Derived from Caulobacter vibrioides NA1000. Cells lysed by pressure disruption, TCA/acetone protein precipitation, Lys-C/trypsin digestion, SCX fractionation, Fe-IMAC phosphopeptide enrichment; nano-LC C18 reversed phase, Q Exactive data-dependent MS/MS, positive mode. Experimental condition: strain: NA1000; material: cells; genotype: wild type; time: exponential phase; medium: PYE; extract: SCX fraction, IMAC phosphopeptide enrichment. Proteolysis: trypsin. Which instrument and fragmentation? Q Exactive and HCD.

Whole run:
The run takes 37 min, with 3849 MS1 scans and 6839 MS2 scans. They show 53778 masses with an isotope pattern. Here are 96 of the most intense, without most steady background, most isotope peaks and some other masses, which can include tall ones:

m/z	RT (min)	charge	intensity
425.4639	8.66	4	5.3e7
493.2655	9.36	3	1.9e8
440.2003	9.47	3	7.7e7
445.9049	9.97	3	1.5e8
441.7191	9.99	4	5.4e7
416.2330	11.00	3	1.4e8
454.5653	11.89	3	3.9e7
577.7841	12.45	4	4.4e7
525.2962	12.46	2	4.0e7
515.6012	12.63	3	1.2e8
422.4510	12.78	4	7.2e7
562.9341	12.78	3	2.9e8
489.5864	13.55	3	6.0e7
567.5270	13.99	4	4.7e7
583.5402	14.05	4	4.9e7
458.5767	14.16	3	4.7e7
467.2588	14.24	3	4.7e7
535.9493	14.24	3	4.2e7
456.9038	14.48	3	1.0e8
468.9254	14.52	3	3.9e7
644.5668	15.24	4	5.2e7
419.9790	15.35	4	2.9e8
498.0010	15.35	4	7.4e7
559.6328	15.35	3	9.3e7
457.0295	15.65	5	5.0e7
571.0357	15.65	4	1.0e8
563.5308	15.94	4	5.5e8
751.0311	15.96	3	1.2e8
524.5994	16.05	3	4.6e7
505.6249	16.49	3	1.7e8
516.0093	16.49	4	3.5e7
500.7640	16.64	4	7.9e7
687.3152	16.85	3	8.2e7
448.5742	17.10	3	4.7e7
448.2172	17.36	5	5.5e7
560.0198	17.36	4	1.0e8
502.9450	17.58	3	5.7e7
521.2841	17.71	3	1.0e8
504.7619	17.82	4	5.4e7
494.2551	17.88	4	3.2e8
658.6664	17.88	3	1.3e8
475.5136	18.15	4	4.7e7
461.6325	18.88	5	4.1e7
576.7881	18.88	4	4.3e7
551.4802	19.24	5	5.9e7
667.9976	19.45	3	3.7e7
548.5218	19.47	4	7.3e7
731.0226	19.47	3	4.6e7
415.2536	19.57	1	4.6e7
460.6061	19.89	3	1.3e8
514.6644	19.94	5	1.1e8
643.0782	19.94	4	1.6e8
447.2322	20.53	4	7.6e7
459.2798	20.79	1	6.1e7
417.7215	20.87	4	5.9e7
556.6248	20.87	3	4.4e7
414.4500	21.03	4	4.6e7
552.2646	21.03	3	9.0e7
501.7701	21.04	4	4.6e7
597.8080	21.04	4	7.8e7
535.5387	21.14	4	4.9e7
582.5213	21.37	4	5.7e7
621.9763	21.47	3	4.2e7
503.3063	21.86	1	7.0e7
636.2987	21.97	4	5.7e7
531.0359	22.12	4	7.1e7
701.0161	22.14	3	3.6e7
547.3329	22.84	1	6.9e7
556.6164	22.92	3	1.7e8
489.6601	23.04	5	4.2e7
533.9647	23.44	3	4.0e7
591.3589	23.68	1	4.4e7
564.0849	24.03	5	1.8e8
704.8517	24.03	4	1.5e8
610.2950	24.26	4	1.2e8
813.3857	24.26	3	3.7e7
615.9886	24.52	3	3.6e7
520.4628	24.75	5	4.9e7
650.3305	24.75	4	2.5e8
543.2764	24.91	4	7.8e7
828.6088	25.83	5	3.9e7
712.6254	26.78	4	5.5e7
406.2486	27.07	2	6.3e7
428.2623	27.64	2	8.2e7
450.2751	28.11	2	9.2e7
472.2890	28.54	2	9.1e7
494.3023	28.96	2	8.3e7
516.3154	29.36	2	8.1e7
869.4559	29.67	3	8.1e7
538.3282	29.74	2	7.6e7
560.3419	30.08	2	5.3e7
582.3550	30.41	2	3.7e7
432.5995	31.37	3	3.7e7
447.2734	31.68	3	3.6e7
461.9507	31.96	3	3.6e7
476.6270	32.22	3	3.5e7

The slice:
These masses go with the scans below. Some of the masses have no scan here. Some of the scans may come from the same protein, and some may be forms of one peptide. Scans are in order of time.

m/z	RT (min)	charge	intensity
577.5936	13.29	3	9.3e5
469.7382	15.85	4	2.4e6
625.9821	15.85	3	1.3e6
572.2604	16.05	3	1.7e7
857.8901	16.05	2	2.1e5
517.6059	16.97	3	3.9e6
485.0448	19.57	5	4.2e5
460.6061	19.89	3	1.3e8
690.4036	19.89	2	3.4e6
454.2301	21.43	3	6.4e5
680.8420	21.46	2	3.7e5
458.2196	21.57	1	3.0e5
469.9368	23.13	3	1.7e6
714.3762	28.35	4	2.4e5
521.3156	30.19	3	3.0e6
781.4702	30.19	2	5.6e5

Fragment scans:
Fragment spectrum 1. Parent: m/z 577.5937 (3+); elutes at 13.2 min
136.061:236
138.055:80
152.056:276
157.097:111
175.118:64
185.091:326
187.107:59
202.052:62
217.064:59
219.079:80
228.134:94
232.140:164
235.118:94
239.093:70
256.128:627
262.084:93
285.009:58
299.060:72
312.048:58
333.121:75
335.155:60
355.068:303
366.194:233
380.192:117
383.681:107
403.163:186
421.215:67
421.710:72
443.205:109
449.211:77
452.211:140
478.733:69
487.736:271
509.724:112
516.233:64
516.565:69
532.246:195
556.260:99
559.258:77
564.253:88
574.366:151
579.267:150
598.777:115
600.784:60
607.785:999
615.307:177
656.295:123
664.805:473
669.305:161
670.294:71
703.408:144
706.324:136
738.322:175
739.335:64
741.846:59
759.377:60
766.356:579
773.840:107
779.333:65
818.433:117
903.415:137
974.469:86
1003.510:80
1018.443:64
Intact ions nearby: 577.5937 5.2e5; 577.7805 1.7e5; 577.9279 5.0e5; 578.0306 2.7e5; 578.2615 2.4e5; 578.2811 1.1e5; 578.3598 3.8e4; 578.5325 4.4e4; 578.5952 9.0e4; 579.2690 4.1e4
Peptide: [Formyl]-GVAM[Oxidation]NPVDHPHGGGEGR
Reliability: 90%
Source protein: Large ribosomal subunit protein uL2 (rplB, B8H4D7)
Assignments: 607.785 = y12++ | 256.128 = b3 | 766.356 = y8 | 664.805 = y13++ | 185.091 = b2 | 532.246 = y6 | 403.163 = b4 | 738.322 = y14++ | 232.140 = y2 | 669.305 = y7 | 452.211 = y9++ | 903.415 = y9 | 706.324 = y14-CH4SO++ | 656.295 = y13-NH3++ | 598.777 = y12-H2O++ | 509.724 = y10++ | 157.097 = a2 | 443.205 = y9-H2O++ | 773.840 = y15++ | 383.681 = y8++ | 556.260 = prec-CH4SO+++ | 228.134 = a3 | 235.118 = internal HP | 262.084 = internal M[Oxidation]N | 219.079 = internal AM[Oxidation] | 449.211 = internal PVDH | 559.258 = y11++ | 333.121 = internal AM[Oxidation]N | 516.565 = y15+++ M+1 | 175.118 = y1 | 516.233 = y15+++ | 1018.443 = y10 | 335.155 = y7++ | 741.846 = y15-CH4SO++

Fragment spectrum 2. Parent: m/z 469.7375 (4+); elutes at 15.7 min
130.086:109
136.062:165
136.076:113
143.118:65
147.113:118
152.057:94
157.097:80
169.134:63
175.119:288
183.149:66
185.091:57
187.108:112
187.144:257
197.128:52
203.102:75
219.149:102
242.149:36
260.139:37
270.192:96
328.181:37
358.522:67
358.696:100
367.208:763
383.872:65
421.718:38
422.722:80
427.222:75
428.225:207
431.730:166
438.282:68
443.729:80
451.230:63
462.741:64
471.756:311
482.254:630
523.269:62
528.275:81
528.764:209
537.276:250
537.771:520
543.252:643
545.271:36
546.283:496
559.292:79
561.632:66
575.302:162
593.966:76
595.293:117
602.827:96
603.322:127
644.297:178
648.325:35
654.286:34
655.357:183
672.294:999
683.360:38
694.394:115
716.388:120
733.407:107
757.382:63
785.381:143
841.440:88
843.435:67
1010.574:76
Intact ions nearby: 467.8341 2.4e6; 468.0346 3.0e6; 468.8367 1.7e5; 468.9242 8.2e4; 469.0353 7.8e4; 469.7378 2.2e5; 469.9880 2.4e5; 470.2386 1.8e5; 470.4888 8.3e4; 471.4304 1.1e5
Peptide: RVGDDELQTEPAAYRR
Reliability: 99%
Source protein: alpha-L-rhamnosidase (CCNA_01029, A0A0H3C8G4)
Assignments: 672.294 = b6 | 367.208 = y6++ | 543.252 = b5 | 482.254 = y8++ | 537.771 = y9-NH3++ | 546.283 = y9++ | 175.119 = y1 | 537.276 = y9-H2O++ | 428.225 = b4 | 644.297 = a6 | 431.730 = y7++ | 785.381 = b7 | 716.388 = y6-NH3 | 136.076 = Imm-Y | 733.407 = y6 | 358.696 = y6-NH3++ | 602.827 = y10++ | 157.097 = internal VG | 422.722 = y7-H2O++ | 757.382 = a7 | 242.149 = internal LQ | 654.286 = b6-H2O

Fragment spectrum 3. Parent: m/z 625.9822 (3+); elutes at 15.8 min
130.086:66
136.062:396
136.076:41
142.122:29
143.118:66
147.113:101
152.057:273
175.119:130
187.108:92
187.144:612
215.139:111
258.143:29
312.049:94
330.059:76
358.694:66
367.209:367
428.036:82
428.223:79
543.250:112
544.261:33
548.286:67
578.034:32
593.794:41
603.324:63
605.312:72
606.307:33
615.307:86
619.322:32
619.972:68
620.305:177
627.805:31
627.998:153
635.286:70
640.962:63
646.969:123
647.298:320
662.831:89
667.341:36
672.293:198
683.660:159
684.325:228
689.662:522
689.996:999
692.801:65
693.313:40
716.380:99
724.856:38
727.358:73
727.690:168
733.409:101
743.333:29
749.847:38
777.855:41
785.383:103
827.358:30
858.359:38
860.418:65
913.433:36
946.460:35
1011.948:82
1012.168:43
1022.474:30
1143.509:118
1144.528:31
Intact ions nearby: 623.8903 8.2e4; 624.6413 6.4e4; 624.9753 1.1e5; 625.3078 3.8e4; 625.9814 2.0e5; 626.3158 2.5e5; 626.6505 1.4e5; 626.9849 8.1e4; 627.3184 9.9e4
The same neutral mass as scan 2, at another charge and at about the same time. Recurring here: that scan's b4, b5, b6, b7, y1, y6 and y6++.
Peptide: RVGDDELQTEPAAYRR
Reliability: 99%
Source protein: alpha-L-rhamnosidase (CCNA_01029, A0A0H3C8G4)
Assignments: 367.209 = y6++ | 647.298 = b12-H2O++ | 672.293 = b6 | 620.305 = prec-NH3+++ | 175.119 = y1 | 1143.509 = b10 | 543.250 = b5 | 785.383 = b7 | 733.409 = y6 | 716.380 = y6-NH3 | 428.223 = b4 | 619.972 = prec-H2O+++ | 548.286 = y4-NH3 | 358.694 = y6-NH3++ | 860.418 = y15++ | 136.076 = Imm-Y | 724.856 = y12++ | 667.341 = y11++ | 913.433 = b8 | 946.460 = y8-NH3 | 619.322 = y5-NH3

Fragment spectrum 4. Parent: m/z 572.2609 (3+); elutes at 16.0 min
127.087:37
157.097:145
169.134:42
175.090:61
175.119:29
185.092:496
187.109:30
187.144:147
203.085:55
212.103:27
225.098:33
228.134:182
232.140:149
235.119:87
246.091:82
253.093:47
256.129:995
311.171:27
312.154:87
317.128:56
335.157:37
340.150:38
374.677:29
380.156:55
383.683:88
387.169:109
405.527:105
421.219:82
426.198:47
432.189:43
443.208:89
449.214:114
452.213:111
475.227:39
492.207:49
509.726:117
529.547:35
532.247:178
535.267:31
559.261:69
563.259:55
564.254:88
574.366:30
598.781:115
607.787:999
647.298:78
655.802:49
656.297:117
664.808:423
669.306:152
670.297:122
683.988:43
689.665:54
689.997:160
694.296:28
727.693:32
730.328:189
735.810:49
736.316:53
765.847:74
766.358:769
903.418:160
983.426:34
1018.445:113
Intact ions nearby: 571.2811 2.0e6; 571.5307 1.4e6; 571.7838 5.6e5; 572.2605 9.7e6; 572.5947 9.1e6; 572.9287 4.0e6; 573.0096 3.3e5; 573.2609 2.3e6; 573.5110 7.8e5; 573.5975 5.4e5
Compared with scan 1, this peptide measures about 16.00 Da lighter. The peaks in common include scan 1's y8++, y9, y9++, y10, y10++, y11++, y12++ and y13++. Shifted by that mass, divided by the ion's charge: that scan's b4 to 387.169, y14++ to 730.328, y15++ to 765.847.
Peptide: [Formyl]-GVAMNPVDHPHGGGEGR
Reliability: 90%
Source protein: Large ribosomal subunit protein uL2 (rplB, B8H4D7)
Assignments: 607.787 = y12++ | 256.129 = b3 | 766.358 = y8 | 185.092 = b2 | 664.808 = y13++ | 730.328 = y14++ | 228.134 = a3 | 532.247 = y6 | 903.418 = y9 | 669.306 = y7 | 232.140 = y2 | 157.097 = a2 | 509.726 = y10++ | 656.297 = y13-NH3++ | 598.781 = y12-H2O++ | 449.214 = internal PVDH | 1018.445 = y10 | 452.213 = y9++ | 387.169 = b4 | 443.208 = y9-H2O++ | 383.683 = y8++ | 235.119 = internal HP | 312.154 = internal PVD | 246.091 = internal MN | 765.847 = y15++ | 559.261 = y11++ | 175.090 = internal AM-CO | 317.128 = internal AMN | 203.085 = internal AM | 655.802 = y13-H2O++ | 426.198 = internal NPVD | 253.093 = internal DH | 475.227 = y5 | 335.157 = y7++ | 225.098 = internal DH-CO | 175.119 = y1 | 374.677 = y8-H2O++ | 311.171 = internal NPV | 212.103 = internal NP

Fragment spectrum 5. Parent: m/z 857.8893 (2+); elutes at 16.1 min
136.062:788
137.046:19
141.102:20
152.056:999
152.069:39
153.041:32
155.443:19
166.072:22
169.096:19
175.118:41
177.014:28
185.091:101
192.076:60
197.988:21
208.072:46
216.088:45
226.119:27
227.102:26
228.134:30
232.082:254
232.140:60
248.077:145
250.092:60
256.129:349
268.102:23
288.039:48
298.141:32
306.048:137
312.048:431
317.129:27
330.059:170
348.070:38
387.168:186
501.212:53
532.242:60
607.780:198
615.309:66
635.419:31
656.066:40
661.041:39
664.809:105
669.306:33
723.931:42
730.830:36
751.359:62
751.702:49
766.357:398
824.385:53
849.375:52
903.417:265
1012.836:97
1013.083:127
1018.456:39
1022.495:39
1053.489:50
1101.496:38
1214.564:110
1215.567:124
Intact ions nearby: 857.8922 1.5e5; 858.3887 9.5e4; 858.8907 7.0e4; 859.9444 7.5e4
The same neutral mass as scan 4, at another charge and at about the same time. The peaks in common include that scan's y1, y2, y6, y7, y8, y9, y12++ and y13++.
Peptide: [Formyl]-GVAMNPVDHPHGGGEGR
Reliability: 85%
Source protein: Large ribosomal subunit protein uL2 (rplB, B8H4D7)
Assignments: 766.357 = y8 | 256.129 = b3 | 903.417 = y9 | 607.780 = y12++ | 387.168 = b4 | 1215.567 = y12 M+1 | 1214.564 = y12 | 664.809 = y13++ | 185.091 = b2 | 232.140 = y2 | 532.242 = y6 | 501.212 = b5 | 849.375 = prec-NH3++ | 175.118 = y1 | 669.306 = y7 | 228.134 = a3 | 317.129 = internal AMN

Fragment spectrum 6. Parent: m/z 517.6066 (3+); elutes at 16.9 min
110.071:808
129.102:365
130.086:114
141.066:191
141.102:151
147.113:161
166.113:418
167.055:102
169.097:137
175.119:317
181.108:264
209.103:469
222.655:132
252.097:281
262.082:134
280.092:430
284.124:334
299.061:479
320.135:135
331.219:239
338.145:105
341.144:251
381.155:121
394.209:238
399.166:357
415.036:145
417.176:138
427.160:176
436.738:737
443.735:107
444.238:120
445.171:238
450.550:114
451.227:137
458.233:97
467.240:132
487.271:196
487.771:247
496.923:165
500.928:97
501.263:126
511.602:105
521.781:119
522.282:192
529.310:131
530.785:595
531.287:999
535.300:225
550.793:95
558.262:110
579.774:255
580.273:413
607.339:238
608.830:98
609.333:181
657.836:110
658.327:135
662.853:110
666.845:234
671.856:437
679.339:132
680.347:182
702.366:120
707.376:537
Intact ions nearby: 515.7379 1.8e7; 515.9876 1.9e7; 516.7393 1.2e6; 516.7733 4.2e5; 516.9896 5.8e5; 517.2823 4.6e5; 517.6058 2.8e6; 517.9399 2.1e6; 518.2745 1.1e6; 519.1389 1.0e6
Peptide: HAEILDGQGALDRR
Reliability: 99%
Source protein: alpha-L-rhamnosidase (CCNA_01029, A0A0H3C8G4)
Assignments: 110.071 = Imm-H | 436.738 = y8++ | 707.376 = y13++ | 209.103 = b2 | 671.856 = y12++ | 166.113 = y2++ | 175.119 = y1 | 181.108 = a2 | 331.219 = y2 | 607.339 = y11++ | 451.227 = b4 | 320.135 = b3-H2O | 679.339 = b6 | 662.853 = y12-H2O++ | 511.602 = prec-H2O+++ | 338.145 = b3 | 550.793 = y10++

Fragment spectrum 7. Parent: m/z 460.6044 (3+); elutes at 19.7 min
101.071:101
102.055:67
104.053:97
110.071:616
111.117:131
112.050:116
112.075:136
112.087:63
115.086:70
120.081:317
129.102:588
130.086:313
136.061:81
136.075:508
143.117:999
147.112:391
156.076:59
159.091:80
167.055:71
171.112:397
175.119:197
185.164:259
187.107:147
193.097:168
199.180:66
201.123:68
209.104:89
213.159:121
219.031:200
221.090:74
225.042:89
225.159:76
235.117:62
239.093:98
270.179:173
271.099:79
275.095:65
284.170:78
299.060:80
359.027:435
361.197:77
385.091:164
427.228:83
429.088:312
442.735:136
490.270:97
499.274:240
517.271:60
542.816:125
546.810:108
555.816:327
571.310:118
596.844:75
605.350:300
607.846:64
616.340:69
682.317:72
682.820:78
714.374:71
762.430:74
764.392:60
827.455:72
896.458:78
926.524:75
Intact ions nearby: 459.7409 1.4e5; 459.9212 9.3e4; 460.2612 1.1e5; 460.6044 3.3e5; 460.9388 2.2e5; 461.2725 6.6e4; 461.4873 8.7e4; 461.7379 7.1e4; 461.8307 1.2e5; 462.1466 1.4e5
Peptide: GLVLIDRSELHK
Reliability: 99%
Source protein: Large ribosomal subunit protein uL2 (rplB, B8H4D7)
Assignments: 143.117 = a2 | 110.071 = Imm-H | 129.102 = y1-H2O | 171.112 = b2 | 147.112 = y1 | 555.816 = y9++ | 130.086 = y1-NH3 | 605.350 = y10++ | 499.274 = y8++ | 270.179 = b3 | 442.735 = y7++ | 546.810 = y9-H2O++ | 490.270 = y8-H2O++ | 284.170 = y2 | 102.055 = Imm-E | 112.087 = Imm-R-NH3

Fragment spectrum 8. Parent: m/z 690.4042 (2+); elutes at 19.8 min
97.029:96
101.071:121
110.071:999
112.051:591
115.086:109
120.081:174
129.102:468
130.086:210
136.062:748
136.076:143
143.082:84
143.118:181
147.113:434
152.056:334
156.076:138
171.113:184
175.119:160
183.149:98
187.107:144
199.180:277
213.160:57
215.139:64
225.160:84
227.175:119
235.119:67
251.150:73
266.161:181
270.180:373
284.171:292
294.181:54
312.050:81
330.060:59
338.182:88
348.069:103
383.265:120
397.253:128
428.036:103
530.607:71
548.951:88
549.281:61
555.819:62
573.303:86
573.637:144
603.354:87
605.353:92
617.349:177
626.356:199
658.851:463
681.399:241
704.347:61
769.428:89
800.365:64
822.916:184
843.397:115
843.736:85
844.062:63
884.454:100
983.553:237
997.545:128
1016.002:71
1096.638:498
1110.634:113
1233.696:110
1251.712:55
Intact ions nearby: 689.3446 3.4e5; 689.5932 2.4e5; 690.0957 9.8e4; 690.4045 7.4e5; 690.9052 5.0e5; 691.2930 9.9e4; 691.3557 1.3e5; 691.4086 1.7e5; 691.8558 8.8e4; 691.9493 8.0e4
The same neutral mass as scan 7, in a different charge state and at about the same time. Recurring here: that scan's b2, b3, y1, y2, y9++ and y10++.
Peptide: GLVLIDRSELHK
Reliability: 99%
Source protein: Large ribosomal subunit protein uL2 (rplB, B8H4D7)
Assignments: 110.071 = Imm-H | 1096.638 = b10 | 129.102 = y1-H2O | 147.113 = y1 | 270.180 = b3 | 284.171 = y2 | 199.180 = internal LI-CO | 681.399 = prec-H2O++ | 983.553 = b9 | 130.086 = y1-NH3 | 171.113 = b2 | 143.118 = a2 | 266.161 = y2-H2O | 617.349 = b11++ | 997.545 = y8 | 397.253 = y3 | 383.265 = b4 | 227.175 = internal LI | 1110.634 = y9 | 1233.696 = b11 | 884.454 = y7 | 605.353 = y10++ | 769.428 = y6 | 251.150 = internal LH | 555.819 = y9++ | 213.160 = internal LV

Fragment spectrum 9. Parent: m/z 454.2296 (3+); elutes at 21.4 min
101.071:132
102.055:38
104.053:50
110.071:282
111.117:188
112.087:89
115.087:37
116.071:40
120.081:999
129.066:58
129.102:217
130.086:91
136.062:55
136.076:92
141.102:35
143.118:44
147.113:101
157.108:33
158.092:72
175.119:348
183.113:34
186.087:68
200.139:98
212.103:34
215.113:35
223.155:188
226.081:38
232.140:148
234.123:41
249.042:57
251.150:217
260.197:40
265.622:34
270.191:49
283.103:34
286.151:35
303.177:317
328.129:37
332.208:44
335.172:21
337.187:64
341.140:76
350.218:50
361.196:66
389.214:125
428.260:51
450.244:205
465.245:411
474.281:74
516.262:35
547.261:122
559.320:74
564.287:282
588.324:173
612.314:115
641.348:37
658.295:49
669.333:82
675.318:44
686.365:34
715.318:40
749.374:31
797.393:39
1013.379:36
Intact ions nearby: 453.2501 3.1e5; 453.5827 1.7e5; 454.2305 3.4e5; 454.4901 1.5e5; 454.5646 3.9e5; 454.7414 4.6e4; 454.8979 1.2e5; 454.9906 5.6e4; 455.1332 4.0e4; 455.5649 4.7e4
Peptide: HIVDFGQNFAGR
Reliability: 99%
Source protein: alpha-L-rhamnosidase (CCNA_01029, A0A0H3C8G4)
Assignments: 120.081 = Imm-F | 465.245 = b4 | 175.119 = y1 | 303.177 = y3 | 110.071 = Imm-H | 564.287 = y5 | 251.150 = b2 | 450.244 = y4 | 223.155 = a2 | 232.140 = y2 | 101.071 = Imm-Q | 547.261 = y5-NH3 | 612.314 = b5 | 112.087 = Imm-R-NH3 | 669.333 = b6 | 158.092 = y1-NH3 | 186.087 = internal GQ | 129.066 = internal AG | 350.218 = b3 | 332.208 = b3-H2O | 675.318 = y6-NH3 | 797.393 = b7 | 215.113 = y2-NH3 | 286.151 = y3-NH3 | 157.108 = y1-H2O | 749.374 = y7 | 335.172 = b6++
Another precursor seems to contribute: RFGLNPNGIVDR (3+, m/z 453.25): 361.196 = b3 | 389.214 = y3 | 474.281 = b4 | 559.320 = y5 | 588.324 = b5

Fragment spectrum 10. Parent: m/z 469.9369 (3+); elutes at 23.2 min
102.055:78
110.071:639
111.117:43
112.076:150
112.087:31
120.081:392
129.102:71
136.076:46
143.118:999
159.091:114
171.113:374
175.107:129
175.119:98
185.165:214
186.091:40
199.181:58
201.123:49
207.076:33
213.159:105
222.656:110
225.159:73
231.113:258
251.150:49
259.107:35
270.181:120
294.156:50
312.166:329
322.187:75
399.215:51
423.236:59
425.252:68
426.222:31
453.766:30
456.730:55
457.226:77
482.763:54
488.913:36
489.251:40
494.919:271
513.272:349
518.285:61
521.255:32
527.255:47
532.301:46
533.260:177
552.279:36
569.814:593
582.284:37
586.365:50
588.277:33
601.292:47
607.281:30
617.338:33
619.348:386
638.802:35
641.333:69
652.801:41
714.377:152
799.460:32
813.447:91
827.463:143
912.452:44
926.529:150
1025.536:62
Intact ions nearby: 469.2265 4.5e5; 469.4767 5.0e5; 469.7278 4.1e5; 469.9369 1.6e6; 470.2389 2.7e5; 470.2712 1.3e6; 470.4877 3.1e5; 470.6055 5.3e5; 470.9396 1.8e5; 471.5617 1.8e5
Peptide: unidentified

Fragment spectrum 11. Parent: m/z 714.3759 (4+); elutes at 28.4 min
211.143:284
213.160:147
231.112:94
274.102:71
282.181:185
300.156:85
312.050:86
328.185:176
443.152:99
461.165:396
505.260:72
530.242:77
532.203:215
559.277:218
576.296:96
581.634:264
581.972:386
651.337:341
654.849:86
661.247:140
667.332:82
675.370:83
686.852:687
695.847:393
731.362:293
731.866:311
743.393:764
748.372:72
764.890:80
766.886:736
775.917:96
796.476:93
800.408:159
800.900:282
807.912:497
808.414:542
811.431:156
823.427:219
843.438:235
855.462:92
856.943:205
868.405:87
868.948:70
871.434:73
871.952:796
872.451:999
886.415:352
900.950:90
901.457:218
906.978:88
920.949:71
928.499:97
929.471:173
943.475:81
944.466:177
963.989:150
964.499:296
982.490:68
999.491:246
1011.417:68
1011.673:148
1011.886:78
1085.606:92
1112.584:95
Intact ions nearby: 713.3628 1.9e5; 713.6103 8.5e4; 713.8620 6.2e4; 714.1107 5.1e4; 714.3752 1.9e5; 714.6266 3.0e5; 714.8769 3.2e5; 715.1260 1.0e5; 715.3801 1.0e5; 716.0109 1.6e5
Peptide: AVTGEELDAILPLAAGGPVHMHVAEQTK
Reliability: 90%
Source protein: N-formimino-L-glutamate deiminase (CCNA_01012, A0A0H3C6Y1)
Assignments: 872.451 = y17++ M+1 | 871.952 = y17++ | 766.886 = y15++ | 686.852 = y13-H2O++ | 695.847 = y13++ | 581.972 = y17+++ M+1 | 886.415 = b9 | 731.866 = y14++ M+1 | 731.362 = y14++ | 581.634 = y17+++ | 999.491 = b10 | 823.427 = y16++ | 559.277 = y5-NH3 | 282.181 = internal PLA | 928.499 = y18++ | 576.296 = y5 | 1112.584 = b11 | 868.405 = b9-H2O | 300.156 = internal LDA | 675.370 = y6 | 667.332 = y12++ | 943.475 = y8 | 505.260 = y4

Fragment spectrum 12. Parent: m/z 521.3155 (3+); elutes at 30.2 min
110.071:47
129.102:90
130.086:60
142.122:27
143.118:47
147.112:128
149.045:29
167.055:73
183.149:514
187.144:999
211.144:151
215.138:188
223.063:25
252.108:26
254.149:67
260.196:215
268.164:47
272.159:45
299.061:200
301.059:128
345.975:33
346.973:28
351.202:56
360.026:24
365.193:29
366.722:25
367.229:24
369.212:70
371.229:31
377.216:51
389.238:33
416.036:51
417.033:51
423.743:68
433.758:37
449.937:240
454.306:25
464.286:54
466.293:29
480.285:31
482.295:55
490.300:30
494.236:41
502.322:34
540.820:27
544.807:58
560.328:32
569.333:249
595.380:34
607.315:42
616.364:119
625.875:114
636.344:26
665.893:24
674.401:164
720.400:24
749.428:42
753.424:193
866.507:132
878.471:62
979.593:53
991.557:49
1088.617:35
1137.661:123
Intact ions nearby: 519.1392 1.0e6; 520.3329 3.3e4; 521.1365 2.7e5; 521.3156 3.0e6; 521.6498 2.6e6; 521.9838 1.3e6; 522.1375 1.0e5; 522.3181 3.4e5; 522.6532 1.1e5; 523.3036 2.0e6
Peptide: TLPIGTIIHNIELK
Reliability: 99%
Source protein: Large ribosomal subunit protein uL2 (rplB, B8H4D7)
Assignments: 187.144 = a2 | 183.149 = internal LP-CO | 569.333 = y10++ | 449.937 = y12+++ | 260.196 = y2 | 753.424 = y6 | 215.138 = b2 | 674.401 = y12++ | 211.144 = internal LP | 866.507 = y7 | 147.112 = y1 | 1137.661 = y10 | 616.364 = y5 | 625.875 = y11++ | 129.102 = y1-H2O | 369.212 = internal PIGT | 254.149 = internal IGT-H2O | 130.086 = y1-NH3 | 482.295 = b5 | 464.286 = b5-H2O | 979.593 = y8 | 377.216 = y6++ | 110.071 = Imm-H | 268.164 = internal PIG | 272.159 = internal IGT | 494.236 = internal HNIE | 433.758 = y7++ | 502.322 = y4 | 595.380 = internal PIGTII | 389.238 = y3 | 560.328 = y10-H2O++ | 371.229 = y3-H2O | 490.300 = y8++ | 365.193 = internal IHN | 540.820 = y9++ | 252.108 = internal HN | 665.893 = y12-NH3++

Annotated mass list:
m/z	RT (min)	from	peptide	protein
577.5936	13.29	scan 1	[Formyl]-GVAM[Oxidation]NPVDHPHGGGEGR	rplB
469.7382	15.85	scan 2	RVGDDELQTEPAAYRR	alpha-L-rhamnosidase (A0A0H3C8G4)
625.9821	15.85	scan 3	RVGDDELQTEPAAYRR	alpha-L-rhamnosidase (A0A0H3C8G4)
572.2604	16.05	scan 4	[Formyl]-GVAMNPVDHPHGGGEGR	rplB
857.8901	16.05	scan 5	[Formyl]-GVAMNPVDHPHGGGEGR	rplB
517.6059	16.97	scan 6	HAEILDGQGALDRR	alpha-L-rhamnosidase (A0A0H3C8G4)
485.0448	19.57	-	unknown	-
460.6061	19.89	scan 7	GLVLIDRSELHK	rplB
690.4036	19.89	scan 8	GLVLIDRSELHK	rplB
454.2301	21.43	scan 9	HIVDFGQNFAGR	alpha-L-rhamnosidase (A0A0H3C8G4)
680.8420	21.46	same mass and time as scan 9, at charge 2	HIVDFGQNFAGR	alpha-L-rhamnosidase (A0A0H3C8G4)
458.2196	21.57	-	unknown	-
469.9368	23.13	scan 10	unknown	-
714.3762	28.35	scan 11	AVTGEELDAILPLAAGGPVHMHVAEQTK	N-formimino-L-glutamate deiminase (A0A0H3C6Y1)
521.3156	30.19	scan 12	TLPIGTIIHNIELK	rplB
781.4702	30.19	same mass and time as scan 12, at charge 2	TLPIGTIIHNIELK	rplB

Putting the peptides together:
- Scans 1, 4, 5, 7, 8 and 12: 3 peptides of Large ribosomal subunit protein uL2 (rplB, B8H4D7). These scans cover residues 15-26, 134-147 and 222-238 of its 279 residues.
- Scans 2, 3, 6 and 9: 3 peptides of alpha-L-rhamnosidase (CCNA_01029, A0A0H3C8G4). These scans cover residues 340-355, 502-513 and 530-543 of its 1027 residues.